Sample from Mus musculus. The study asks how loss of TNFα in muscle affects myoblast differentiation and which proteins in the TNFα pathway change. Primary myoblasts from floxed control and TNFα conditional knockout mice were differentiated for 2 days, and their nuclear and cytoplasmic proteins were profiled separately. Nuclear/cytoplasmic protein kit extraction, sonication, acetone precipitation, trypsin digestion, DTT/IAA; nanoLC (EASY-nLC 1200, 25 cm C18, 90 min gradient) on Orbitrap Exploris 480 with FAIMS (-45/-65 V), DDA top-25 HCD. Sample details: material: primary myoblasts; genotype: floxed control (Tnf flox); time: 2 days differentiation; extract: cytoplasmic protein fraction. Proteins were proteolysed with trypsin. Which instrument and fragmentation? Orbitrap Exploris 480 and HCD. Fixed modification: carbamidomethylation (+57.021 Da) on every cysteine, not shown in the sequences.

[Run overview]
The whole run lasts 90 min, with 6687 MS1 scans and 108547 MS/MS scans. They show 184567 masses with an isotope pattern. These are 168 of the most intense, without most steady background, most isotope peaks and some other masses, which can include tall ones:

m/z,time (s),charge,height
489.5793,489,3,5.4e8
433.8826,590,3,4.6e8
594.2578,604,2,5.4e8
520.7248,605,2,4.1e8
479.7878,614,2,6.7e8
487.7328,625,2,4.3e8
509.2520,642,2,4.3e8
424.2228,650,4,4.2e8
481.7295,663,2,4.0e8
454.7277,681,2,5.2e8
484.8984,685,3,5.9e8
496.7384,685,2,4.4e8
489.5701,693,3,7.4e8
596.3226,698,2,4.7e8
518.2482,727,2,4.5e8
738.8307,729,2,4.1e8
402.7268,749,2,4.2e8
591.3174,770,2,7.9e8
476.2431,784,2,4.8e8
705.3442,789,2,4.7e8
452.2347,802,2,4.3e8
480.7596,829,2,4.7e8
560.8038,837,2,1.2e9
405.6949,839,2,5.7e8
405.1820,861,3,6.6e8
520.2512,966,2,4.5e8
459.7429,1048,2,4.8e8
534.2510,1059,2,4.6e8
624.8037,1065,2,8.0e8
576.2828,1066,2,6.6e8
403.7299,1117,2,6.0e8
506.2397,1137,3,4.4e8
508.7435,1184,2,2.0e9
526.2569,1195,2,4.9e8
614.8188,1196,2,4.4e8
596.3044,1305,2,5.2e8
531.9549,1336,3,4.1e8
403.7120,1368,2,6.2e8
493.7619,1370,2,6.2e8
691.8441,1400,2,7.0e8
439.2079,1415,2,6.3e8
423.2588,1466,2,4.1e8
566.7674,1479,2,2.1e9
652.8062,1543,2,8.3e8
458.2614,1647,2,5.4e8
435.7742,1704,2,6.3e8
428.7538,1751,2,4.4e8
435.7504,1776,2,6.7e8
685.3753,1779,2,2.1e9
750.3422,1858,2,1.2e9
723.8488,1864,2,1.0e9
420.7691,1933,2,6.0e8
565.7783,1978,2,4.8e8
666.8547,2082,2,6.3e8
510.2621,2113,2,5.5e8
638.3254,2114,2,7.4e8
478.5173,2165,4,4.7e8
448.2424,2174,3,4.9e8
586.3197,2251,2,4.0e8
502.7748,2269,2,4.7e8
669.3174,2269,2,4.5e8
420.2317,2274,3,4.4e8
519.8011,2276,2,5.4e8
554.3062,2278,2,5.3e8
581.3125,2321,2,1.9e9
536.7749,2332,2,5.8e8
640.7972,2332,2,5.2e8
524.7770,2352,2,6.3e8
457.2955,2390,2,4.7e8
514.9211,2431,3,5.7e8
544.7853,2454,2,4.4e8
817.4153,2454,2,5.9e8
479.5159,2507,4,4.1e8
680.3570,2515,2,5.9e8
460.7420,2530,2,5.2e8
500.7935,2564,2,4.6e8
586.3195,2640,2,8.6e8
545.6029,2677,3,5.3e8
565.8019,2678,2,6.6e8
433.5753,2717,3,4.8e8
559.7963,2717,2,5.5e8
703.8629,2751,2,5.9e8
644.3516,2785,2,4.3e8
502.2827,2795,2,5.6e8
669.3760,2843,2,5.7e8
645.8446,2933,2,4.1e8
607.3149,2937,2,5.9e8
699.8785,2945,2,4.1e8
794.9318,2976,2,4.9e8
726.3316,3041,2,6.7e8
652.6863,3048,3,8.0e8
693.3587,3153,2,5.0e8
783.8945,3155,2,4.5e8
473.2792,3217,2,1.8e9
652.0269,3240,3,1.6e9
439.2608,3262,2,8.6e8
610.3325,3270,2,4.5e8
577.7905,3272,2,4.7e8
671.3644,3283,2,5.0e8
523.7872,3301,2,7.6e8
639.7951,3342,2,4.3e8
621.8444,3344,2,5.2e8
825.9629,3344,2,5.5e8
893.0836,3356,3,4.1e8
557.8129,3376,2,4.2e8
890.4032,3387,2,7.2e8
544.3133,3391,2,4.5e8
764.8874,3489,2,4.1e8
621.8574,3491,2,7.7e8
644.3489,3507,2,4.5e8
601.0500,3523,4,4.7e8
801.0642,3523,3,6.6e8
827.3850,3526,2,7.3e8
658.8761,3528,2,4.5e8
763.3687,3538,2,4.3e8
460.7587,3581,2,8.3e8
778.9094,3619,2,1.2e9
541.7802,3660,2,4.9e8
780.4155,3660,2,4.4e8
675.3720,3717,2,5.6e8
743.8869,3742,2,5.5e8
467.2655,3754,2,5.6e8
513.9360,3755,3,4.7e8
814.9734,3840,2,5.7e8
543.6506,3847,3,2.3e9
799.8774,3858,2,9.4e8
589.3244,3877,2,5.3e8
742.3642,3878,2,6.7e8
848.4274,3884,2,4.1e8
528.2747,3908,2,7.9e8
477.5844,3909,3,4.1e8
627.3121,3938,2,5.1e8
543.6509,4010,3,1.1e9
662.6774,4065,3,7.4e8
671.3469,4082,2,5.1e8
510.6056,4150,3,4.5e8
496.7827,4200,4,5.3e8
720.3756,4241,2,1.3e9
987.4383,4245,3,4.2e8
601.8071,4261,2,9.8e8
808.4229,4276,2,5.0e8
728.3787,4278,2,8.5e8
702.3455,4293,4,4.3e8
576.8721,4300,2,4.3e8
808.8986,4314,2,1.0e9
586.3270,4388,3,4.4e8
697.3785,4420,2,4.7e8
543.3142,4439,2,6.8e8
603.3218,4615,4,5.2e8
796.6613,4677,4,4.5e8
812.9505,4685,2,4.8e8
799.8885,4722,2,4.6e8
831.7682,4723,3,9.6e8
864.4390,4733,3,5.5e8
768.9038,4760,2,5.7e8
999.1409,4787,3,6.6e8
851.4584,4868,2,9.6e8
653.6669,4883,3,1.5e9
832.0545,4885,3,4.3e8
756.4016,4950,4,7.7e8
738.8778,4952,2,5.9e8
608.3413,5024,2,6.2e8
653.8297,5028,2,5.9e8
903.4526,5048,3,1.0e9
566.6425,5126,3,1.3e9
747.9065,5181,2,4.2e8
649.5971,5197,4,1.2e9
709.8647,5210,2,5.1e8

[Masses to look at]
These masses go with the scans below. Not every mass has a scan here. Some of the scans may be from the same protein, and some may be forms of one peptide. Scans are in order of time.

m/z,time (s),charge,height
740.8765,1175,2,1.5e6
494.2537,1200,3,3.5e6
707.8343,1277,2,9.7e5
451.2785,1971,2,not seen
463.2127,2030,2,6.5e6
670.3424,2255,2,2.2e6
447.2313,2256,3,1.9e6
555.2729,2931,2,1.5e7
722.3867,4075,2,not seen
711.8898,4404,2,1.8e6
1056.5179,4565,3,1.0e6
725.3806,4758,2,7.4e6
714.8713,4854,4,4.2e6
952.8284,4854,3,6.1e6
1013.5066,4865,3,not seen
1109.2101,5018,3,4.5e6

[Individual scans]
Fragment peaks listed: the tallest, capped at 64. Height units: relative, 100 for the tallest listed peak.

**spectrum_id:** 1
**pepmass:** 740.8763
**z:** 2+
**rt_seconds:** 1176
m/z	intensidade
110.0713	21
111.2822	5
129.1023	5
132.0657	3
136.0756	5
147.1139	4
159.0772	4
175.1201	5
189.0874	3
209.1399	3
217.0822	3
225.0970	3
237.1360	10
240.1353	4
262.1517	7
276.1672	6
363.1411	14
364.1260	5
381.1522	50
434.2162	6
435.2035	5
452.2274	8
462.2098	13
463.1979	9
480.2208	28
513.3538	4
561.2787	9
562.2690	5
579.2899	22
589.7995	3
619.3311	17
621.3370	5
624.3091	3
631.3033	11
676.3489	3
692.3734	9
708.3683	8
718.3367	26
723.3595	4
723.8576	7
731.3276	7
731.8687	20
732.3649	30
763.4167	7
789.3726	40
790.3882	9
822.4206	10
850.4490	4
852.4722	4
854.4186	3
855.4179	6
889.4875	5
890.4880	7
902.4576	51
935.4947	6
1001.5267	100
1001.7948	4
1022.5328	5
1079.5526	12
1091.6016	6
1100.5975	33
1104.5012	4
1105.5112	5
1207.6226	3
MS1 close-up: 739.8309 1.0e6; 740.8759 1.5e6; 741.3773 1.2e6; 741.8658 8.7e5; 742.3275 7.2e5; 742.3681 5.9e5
Peak assignments: 1001.5267 y9; 902.4576 y8; 381.1522 b3; 789.3726 y7; 1100.5975 y10; 732.3649 p-NH3++; 480.2208 b4; 718.3367 y6; 579.2899 b5; 110.0713 Imm-H; 731.8687 p-H2O++; 619.3311 y11++; 363.1411 b3-H2O; 462.2098 b4-H2O; 631.3033 y5; 237.1360 internal HV; 561.2787 b5-H2O; 463.1979 b4-NH3; 692.3734 b6; 452.2274 a4; 763.4167 b7; 276.1672 y2; 175.1201 y1; 364.1260 b3-NH3; 850.4490 b8; 159.0772 internal AS; 209.1399 internal HV-CO; 676.3489 y12++
Likeliest peptide: ENHVVLASPEETR, secure
Protein: Vasorin (Vasn, Q9CZT5)

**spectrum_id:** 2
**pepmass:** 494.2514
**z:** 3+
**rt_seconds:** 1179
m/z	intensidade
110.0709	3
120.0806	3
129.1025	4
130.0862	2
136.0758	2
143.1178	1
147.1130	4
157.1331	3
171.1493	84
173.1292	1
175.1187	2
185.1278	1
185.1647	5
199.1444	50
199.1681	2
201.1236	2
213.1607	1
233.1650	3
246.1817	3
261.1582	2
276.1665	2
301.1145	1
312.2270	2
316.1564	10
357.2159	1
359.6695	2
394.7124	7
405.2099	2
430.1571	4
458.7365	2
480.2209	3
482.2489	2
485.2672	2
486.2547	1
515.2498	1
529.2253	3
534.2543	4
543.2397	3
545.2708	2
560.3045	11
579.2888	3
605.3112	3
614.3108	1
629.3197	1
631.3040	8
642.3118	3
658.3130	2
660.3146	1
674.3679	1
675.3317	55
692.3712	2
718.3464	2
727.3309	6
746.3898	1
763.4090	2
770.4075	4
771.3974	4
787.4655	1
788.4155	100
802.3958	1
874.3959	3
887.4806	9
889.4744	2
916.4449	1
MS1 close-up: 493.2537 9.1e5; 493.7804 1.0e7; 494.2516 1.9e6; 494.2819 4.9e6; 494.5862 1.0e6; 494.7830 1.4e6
Same neutral mass as scan 1, in a different charge state and at about the same time. The peaks in common include that scan's b4, b5, b6, b7, y1, y2 and y5.
Peak assignments: 316.1564 y5++; 631.3040 y5; 534.2543 y4; 480.2209 b4; 579.2888 b5; 110.0709 Imm-H; 175.1187 y1; 692.3712 b6; 405.2099 y3; 763.4090 b7; 276.1665 y2; 359.6695 y6++; 746.3898 b7-NH3; 674.3679 b6-H2O
Likeliest peptide: ENHVVLASPEETR, probable
Protein: Vasorin (Vasn, Q9CZT5)

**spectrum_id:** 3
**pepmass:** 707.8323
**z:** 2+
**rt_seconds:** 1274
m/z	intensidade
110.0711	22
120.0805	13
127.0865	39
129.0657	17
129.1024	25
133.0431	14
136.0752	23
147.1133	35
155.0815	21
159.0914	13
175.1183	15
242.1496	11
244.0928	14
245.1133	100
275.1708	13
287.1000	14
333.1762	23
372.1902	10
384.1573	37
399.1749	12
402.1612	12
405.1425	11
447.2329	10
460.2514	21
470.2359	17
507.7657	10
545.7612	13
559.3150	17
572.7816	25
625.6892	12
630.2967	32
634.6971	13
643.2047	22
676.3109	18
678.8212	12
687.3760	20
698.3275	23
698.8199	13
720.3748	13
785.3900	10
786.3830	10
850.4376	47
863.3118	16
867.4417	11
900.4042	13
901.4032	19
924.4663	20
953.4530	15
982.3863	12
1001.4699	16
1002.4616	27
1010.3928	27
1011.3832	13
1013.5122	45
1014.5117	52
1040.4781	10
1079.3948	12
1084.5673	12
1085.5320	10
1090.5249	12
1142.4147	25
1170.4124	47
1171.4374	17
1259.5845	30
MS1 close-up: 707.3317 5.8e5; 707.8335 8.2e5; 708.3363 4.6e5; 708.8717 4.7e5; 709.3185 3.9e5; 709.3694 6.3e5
Peak assignments: 1014.5117 y9 isotope; 850.4376 y8; 1013.5122 y9; 147.1133 y1; 129.1024 y1-H2O; 136.0752 Imm-Y; 460.2514 y5; 687.3760 y7; 559.3150 y6; 129.0657 b2; 244.0928 b3; 275.1708 y3; 698.8199 p-H2O++; 402.1612 b5
Likeliest peptide: GADSAYYQVGQAGK, secure
Protein: 1-phosphatidylinositol 3-phosphate 5-kinase (Pikfyve, Q9Z1T6)

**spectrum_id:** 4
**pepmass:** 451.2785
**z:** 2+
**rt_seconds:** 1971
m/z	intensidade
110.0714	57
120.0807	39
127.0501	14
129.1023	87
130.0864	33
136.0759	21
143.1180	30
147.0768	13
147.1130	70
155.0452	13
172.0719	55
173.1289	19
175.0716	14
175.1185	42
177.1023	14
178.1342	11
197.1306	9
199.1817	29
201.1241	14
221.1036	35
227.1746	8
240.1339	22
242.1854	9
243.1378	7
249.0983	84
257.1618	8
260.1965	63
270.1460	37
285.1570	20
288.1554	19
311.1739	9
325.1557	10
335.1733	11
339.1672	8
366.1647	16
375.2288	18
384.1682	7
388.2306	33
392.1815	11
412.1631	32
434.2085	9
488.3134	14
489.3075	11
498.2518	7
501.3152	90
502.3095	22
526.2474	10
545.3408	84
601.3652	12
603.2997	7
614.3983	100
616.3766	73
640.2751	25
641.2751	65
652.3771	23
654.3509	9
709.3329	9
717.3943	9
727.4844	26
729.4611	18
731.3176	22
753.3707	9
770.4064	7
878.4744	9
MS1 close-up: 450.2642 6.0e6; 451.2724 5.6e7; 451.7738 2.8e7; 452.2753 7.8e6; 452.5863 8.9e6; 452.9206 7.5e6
Peak assignments: 614.3983 y5; 501.3152 y4; 175.1185 y1; 270.1460 b3-H2O; 388.2306 y3; 727.4844 y6; 288.1554 b3; 175.0716 b2; 147.0768 a2
Likeliest peptide: SSIIIVNR, probable
Protein: 2-hydroxyacyl-CoA lyase 2 (Ilvbl, Q8BU33)

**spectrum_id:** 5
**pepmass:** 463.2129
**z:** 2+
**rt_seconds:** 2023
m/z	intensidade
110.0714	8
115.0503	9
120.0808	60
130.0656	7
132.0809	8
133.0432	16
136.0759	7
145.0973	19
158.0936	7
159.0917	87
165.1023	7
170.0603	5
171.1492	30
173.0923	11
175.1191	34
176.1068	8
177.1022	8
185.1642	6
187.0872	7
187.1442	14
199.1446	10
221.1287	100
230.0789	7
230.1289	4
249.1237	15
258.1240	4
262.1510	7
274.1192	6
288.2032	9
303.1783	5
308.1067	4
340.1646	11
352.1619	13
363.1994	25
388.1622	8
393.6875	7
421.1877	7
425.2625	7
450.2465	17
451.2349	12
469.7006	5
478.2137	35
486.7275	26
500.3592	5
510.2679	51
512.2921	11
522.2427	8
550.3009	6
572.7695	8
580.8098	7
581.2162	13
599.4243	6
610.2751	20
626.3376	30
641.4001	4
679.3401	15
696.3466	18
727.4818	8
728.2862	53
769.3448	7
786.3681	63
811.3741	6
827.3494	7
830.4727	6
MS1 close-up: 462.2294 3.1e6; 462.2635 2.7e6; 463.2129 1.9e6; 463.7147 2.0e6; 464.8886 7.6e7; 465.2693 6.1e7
Peak assignments: 159.0917 Imm-W; 120.0808 Imm-F; 510.2679 y4; 175.1191 y1; 363.1994 y3; 696.3466 y5; 340.1646 y5-NH3++; 115.0503 b2; 230.0789 b3; 262.1510 y2; 158.0936 y1-NH3; 811.3741 y6
Likeliest peptide: GGDWFTSR, secure
Protein: Serine/threonine-protein phosphatase 2A 65 kDa regulatory subunit A alpha isoform (Ppp2r1a, Q76MZ3)

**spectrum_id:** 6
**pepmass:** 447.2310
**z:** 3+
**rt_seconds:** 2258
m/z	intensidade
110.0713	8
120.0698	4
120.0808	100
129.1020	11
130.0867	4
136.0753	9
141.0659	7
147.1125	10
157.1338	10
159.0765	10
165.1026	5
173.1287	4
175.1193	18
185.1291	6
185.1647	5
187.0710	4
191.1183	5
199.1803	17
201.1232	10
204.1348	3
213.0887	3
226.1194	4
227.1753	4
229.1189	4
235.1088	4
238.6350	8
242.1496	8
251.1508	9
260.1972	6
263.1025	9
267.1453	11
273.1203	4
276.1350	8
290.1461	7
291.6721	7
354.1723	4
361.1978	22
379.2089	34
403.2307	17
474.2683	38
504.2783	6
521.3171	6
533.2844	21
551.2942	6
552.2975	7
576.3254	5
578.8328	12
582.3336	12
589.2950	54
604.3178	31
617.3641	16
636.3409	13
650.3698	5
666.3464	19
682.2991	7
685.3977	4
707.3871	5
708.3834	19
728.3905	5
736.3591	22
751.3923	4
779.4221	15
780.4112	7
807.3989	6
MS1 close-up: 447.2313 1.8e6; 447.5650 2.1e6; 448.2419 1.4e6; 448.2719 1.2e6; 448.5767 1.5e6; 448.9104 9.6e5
Peak assignments: 120.0808 Imm-F; 589.2950 y5; 474.2683 y4; 379.2089 b3; 604.3178 b6; 361.1978 b3-H2O; 736.3591 y6; 533.2844 b5; 175.1193 y1; 403.2307 y3; 267.1453 b5++; 157.1338 internal AL-CO; 201.1232 internal LD-CO; 159.0765 internal DA-CO; 251.1508 b2; 263.1025 internal FD; 276.1350 internal GAF; 242.1496 internal IQ; 110.0713 Imm-H; 238.6350 b4++; 290.1461 y2; 807.3989 y7; 185.1291 internal AL; 576.3254 a6; 226.1194 internal QP; 235.1088 internal FD-CO; 273.1203 y2-NH3; 229.1189 internal LD; 187.0710 internal DA; 751.3923 b7
Likeliest peptide: HIQPGAFDALDR, secure
Protein: Vasorin (Vasn, Q9CZT5)

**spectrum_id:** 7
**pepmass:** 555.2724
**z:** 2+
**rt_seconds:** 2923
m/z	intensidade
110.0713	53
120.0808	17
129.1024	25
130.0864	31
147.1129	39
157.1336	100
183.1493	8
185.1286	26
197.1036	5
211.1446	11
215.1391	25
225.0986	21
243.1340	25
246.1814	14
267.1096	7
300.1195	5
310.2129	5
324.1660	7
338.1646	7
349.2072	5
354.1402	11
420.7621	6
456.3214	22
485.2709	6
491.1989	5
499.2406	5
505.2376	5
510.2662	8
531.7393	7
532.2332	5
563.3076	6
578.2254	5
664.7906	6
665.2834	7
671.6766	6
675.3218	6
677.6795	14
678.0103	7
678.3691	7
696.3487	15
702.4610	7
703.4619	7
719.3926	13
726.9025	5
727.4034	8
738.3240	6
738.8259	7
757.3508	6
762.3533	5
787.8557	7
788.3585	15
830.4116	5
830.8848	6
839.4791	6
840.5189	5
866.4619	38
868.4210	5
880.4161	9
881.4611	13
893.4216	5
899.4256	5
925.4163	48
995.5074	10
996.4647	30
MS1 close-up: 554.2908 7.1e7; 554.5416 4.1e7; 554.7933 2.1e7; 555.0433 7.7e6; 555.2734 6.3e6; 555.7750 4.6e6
Peak assignments: 157.1336 a2; 925.4163 y8; 996.4647 y9; 185.1286 b2; 120.0808 Imm-F; 696.3487 y5; 510.2662 y4
Likeliest peptide: LAGGDWFTSR, probable
Protein: Serine/threonine-protein phosphatase 2A 65 kDa regulatory subunit A alpha isoform (Ppp2r1a, Q76MZ3)

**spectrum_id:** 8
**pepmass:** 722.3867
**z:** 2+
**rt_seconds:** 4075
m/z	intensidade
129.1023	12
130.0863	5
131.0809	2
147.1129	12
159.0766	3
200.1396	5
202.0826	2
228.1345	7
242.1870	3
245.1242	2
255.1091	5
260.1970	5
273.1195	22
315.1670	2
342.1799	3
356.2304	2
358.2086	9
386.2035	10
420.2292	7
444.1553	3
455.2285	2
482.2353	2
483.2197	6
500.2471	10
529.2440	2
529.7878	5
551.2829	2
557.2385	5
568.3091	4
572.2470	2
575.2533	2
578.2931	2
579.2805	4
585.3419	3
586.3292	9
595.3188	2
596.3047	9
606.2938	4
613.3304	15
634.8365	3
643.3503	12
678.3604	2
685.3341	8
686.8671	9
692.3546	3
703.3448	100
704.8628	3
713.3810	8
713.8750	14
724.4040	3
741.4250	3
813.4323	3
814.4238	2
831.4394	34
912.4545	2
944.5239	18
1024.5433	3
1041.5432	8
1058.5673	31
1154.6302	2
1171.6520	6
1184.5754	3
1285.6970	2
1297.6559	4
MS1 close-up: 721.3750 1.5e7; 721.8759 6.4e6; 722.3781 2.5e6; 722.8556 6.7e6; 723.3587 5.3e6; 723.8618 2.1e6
Peak assignments: 713.8750 p-NH3++; 129.1023 y1-H2O; 147.1129 y1; 713.3810 p-H2O++; 420.2292 y3; 228.1345 b2; 200.1396 a2; 260.1970 y2; 130.0863 y1-NH3; 1297.6559 b11; 1184.5754 b10; 1024.5433 b9; 242.1870 y2-H2O
Likeliest peptide: NIAHKKMNSCIK, outside chance
Protein: 1-phosphatidylinositol 3-phosphate 5-kinase (Pikfyve, Q9Z1T6), if the peptide is right

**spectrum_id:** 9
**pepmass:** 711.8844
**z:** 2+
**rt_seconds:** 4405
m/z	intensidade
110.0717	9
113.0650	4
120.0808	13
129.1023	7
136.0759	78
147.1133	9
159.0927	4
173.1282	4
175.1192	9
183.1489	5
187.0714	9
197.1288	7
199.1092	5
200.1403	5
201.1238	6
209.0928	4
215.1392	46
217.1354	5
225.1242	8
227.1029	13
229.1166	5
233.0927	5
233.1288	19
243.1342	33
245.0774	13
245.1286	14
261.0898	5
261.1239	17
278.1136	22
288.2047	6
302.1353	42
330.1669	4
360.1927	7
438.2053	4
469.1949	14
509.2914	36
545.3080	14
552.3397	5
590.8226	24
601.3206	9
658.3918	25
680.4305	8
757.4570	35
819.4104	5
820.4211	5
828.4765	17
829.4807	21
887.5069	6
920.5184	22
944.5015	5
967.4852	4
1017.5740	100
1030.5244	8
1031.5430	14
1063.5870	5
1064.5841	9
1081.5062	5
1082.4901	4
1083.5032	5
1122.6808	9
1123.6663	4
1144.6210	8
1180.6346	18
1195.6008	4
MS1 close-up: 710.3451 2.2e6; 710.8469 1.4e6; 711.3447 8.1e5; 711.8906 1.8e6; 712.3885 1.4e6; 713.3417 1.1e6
Peak assignments: none made
Likeliest peptide: no reliable match

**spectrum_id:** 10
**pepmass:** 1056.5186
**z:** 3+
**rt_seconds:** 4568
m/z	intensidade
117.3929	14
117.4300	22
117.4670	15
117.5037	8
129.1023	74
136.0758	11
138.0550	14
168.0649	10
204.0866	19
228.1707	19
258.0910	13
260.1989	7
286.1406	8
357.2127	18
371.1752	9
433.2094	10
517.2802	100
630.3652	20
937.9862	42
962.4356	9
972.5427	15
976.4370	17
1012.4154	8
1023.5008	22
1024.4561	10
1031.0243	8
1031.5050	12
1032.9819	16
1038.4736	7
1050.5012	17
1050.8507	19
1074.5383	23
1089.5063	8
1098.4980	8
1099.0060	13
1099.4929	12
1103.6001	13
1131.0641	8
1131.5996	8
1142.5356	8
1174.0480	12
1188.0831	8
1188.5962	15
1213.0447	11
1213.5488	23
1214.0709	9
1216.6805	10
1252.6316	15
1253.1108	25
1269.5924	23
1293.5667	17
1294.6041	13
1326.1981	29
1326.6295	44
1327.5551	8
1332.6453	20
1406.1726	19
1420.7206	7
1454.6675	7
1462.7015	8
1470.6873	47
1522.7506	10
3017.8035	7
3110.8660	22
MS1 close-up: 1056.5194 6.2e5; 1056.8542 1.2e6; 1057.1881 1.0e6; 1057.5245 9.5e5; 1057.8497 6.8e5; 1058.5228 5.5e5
Peak assignments: 517.2802 y4; 129.1023 y1-H2O; 1470.6873 y24++; 937.9862 y15++; 1269.5924 b21++; 1074.5383 y18++; 1213.5488 b20++ isotope; 1023.5008 y25+++; 630.3652 y5; 1332.6453 y22++; 1406.1726 y23++; 1050.8507 p-NH3+++; 228.1707 b2; 357.2127 b3; 976.4370 b16++; 1293.5667 b11; 1050.5012 p-H2O+++; 1032.9819 b17++; 972.5427 y8; 1252.6316 y21++; 1103.6001 y9; 258.0910 internal PC; 1099.0060 b18++ isotope; 1213.0447 b20++; 1024.4561 b17-NH3++; 1216.6805 y10; 371.1752 internal LPC; 1188.0831 y20++; 1089.5063 b9-H2O; 1098.4980 b18++; 1131.0641 y19++; 1031.0243 y17++; 1454.6675 b24++; 260.1989 y2
Likeliest peptide: VKEFCENLSADCRENVIMTQILPCIK, secure
Protein: Serine/threonine-protein phosphatase 2A 65 kDa regulatory subunit A alpha isoform (Ppp2r1a, Q76MZ3)

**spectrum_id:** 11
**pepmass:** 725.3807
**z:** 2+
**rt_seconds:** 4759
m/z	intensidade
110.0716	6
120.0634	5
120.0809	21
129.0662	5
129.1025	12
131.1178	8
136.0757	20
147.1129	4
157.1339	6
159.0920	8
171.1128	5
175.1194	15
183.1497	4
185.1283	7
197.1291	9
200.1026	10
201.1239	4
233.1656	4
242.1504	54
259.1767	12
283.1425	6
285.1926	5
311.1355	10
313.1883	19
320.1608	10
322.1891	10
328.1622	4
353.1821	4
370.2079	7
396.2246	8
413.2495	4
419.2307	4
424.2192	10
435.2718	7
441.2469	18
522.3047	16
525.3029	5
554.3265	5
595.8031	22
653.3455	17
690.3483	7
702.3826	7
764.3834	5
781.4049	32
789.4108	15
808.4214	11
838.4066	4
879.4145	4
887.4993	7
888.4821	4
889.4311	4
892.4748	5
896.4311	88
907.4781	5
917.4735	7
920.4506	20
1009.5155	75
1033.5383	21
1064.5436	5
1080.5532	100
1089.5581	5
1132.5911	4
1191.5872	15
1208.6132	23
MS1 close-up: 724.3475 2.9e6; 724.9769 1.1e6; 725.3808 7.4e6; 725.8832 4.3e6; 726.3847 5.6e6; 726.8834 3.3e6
Peak assignments: 1080.5532 y9; 896.4311 y7; 1009.5155 y8; 242.1504 b3; 781.4049 y6; 1208.6132 y10; 595.8031 y10-H2O++; 120.0809 Imm-F; 313.1883 internal ALQ; 441.2469 b5; 653.3455 y5; 522.3047 y4; 175.1194 y1; 1191.5872 y10-NH3; 200.1026 internal QA; 424.2192 b5-NH3; 322.1891 y2; 435.2718 y3; 370.2079 b4; 185.1283 internal AL; 157.1339 internal AL-CO; 129.0662 b2; 764.3834 y6-NH3; 554.3265 b6; 201.1239 internal SL; 353.1821 b4-NH3; 413.2495 a5
Likeliest peptide: GALQAIDQMSLFR, secure
Protein: 2-hydroxyacyl-CoA lyase 2 (Ilvbl, Q8BU33)

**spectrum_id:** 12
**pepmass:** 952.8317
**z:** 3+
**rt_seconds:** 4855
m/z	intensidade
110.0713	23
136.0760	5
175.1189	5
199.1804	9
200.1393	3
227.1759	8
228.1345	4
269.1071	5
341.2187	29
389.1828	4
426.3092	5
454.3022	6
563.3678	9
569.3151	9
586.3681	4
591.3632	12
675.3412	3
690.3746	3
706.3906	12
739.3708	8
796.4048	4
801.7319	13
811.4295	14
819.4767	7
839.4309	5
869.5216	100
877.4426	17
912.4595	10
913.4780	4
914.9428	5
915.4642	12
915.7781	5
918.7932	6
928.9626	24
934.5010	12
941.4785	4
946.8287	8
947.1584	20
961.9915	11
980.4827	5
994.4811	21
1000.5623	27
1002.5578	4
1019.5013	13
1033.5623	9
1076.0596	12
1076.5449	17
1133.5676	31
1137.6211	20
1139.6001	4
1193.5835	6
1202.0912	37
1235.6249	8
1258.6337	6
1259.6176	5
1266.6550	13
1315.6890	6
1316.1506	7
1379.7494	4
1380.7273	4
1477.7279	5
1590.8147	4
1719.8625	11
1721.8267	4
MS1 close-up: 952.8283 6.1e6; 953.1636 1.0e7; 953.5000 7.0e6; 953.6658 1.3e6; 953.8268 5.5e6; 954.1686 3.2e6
Peak assignments: 869.5216 y8; 1202.0912 y21++; 1133.5676 y20++; 341.2187 b3; 1000.5623 y9; 928.9626 b16++; 110.0713 Imm-H; 994.4811 b17++; 1137.6211 y10; 947.1584 p-NH3+++; 877.4426 y23+++; 811.4295 y14++; 1019.5013 y18++; 1266.6550 y11; 934.5010 b8; 706.3906 b6; 591.3632 b5; 961.9915 y17++; 1719.8625 b15; 912.4595 y16++; 569.3151 y10++; 563.3678 a5; 1033.5623 b9; 199.1804 a2; 227.1759 b2; 1235.6249 b11; 739.3708 b13++; 946.8287 p-H2O+++; 819.4767 b7; 1193.5835 y21-NH3++; 454.3022 b4; 1258.6337 y22++; 175.1189 y1; 269.1071 internal HM; 839.4309 y22+++; 1477.7279 b13; 426.3092 a4; 228.1345 internal LN; 1590.8147 b14; 1379.7494 y12; 586.3681 y5; 690.3746 y12++; 200.1393 internal LN-CO; 675.3412 b12++
Likeliest peptide: LLNLHDLDVSDNQLEHMPSVIQGLR, secure
Protein: Vasorin (Vasn, Q9CZT5)

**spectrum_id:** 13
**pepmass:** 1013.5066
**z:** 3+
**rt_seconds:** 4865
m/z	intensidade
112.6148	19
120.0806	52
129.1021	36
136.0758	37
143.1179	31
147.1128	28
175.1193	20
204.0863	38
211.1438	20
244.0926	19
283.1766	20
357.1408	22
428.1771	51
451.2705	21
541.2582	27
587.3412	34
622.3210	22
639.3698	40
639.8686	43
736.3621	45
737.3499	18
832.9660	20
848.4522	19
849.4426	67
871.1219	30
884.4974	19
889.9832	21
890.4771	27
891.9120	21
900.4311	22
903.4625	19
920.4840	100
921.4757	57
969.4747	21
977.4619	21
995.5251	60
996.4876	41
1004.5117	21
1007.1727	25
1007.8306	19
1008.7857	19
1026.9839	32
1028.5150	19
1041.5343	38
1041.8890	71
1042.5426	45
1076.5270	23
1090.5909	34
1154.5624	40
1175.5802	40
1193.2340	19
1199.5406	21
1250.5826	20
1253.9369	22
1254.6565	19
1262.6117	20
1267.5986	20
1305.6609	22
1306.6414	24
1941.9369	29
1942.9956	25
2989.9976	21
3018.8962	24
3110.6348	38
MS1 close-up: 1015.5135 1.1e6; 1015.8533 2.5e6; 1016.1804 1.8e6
Peak assignments: none made
Likeliest peptide: unidentified

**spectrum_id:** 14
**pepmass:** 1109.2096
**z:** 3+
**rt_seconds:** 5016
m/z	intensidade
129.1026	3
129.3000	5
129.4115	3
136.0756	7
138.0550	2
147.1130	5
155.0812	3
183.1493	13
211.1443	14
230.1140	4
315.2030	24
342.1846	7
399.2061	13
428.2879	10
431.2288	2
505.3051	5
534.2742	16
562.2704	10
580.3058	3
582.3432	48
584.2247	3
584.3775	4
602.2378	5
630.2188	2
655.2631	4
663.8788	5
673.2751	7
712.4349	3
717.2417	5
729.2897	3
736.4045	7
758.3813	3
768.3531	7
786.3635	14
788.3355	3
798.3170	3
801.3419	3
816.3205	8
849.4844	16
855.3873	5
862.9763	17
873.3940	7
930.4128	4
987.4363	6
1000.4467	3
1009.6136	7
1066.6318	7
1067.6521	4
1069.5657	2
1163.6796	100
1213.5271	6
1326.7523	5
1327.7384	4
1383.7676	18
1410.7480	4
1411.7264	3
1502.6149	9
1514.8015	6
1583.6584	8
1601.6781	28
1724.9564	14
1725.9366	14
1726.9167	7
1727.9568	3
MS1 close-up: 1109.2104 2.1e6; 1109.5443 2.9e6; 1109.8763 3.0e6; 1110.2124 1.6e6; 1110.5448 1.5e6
Peak assignments: 1163.6796 y12; 582.3432 y12++; 1601.6781 b17; 315.2030 y3; 1383.7676 y14; 862.9763 y17++; 1724.9564 y17; 211.1443 internal PL; 786.3635 b9; 183.1493 internal PL-CO; 399.2061 internal PLMG; 428.2879 y4; 562.2704 internal PLMGY; 1502.6149 b16; 1583.6584 b17-H2O; 768.3531 b9-H2O; 1009.6136 y10; 342.1846 internal PLM; 873.3940 b10; 1066.6318 y11; 673.2751 b8; 136.0756 Imm-Y; 987.4363 b12; 1213.5271 b14; 1514.8015 y15; 663.8788 y13++; 602.2378 b7; 1326.7523 y13; 505.3051 y10++; 855.3873 b10-H2O; 147.1130 y1; 584.3775 y6; 930.4128 b11; 655.2631 b8-H2O; 129.1026 y1-H2O; 584.2247 b7-H2O; 712.4349 y7; 580.3058 internal PGPSLQ; 155.0812 b2-H2O
Likeliest peptide: ATEGGGEALSGGPECEVPLMGYPGPSLQGVLPAK, secure
Protein: Vasorin (Vasn, Q9CZT5)

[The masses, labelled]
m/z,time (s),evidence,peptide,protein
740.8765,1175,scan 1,ENHVVLASPEETR,Vasn
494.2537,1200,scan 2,ENHVVLASPEETR,Vasn
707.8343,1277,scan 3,GADSAYYQVGQAGK,Pikfyve
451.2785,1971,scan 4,SSIIIVNR,Ilvbl
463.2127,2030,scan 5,GGDWFTSR,Ppp2r1a
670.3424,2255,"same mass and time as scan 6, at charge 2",HIQPGAFDALDR,Vasn
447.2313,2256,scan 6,HIQPGAFDALDR,Vasn
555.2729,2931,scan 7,LAGGDWFTSR,Ppp2r1a
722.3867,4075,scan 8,NIAHKKMNSCIK (only a guess),"Pikfyve, if the peptide is right"
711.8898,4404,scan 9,unknown,-
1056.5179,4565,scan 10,VKEFCENLSADCRENVIMTQILPCIK,Ppp2r1a
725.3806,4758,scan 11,GALQAIDQMSLFR,Ilvbl
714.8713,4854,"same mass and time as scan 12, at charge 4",LLNLHDLDVSDNQLEHMPSVIQGLR,Vasn
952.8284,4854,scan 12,LLNLHDLDVSDNQLEHMPSVIQGLR,Vasn
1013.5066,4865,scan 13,unknown,-
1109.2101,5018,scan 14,ATEGGGEALSGGPECEVPLMGYPGPSLQGVLPAK,Vasn

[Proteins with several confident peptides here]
- Scans 1, 2, 6, 12 and 14: 4 peptides of Vasorin (Vasn, Q9CZT5). These scans cover residues 139-150, 216-240, 316-328 and 637-670 of its 673 residues.
- Scans 4 and 11: 2 peptides of 2-hydroxyacyl-CoA lyase 2 (Ilvbl, Q8BU33). These scans cover residues 158-170 and 368-375 of its 632 residues.
- Scans 5, 7 and 10: 3 peptides of Serine/threonine-protein phosphatase 2A 65 kDa regulatory subunit A alpha isoform (Ppp2r1a, Q76MZ3). These scans cover residues 135-144 and 306-331 of its 589 residues.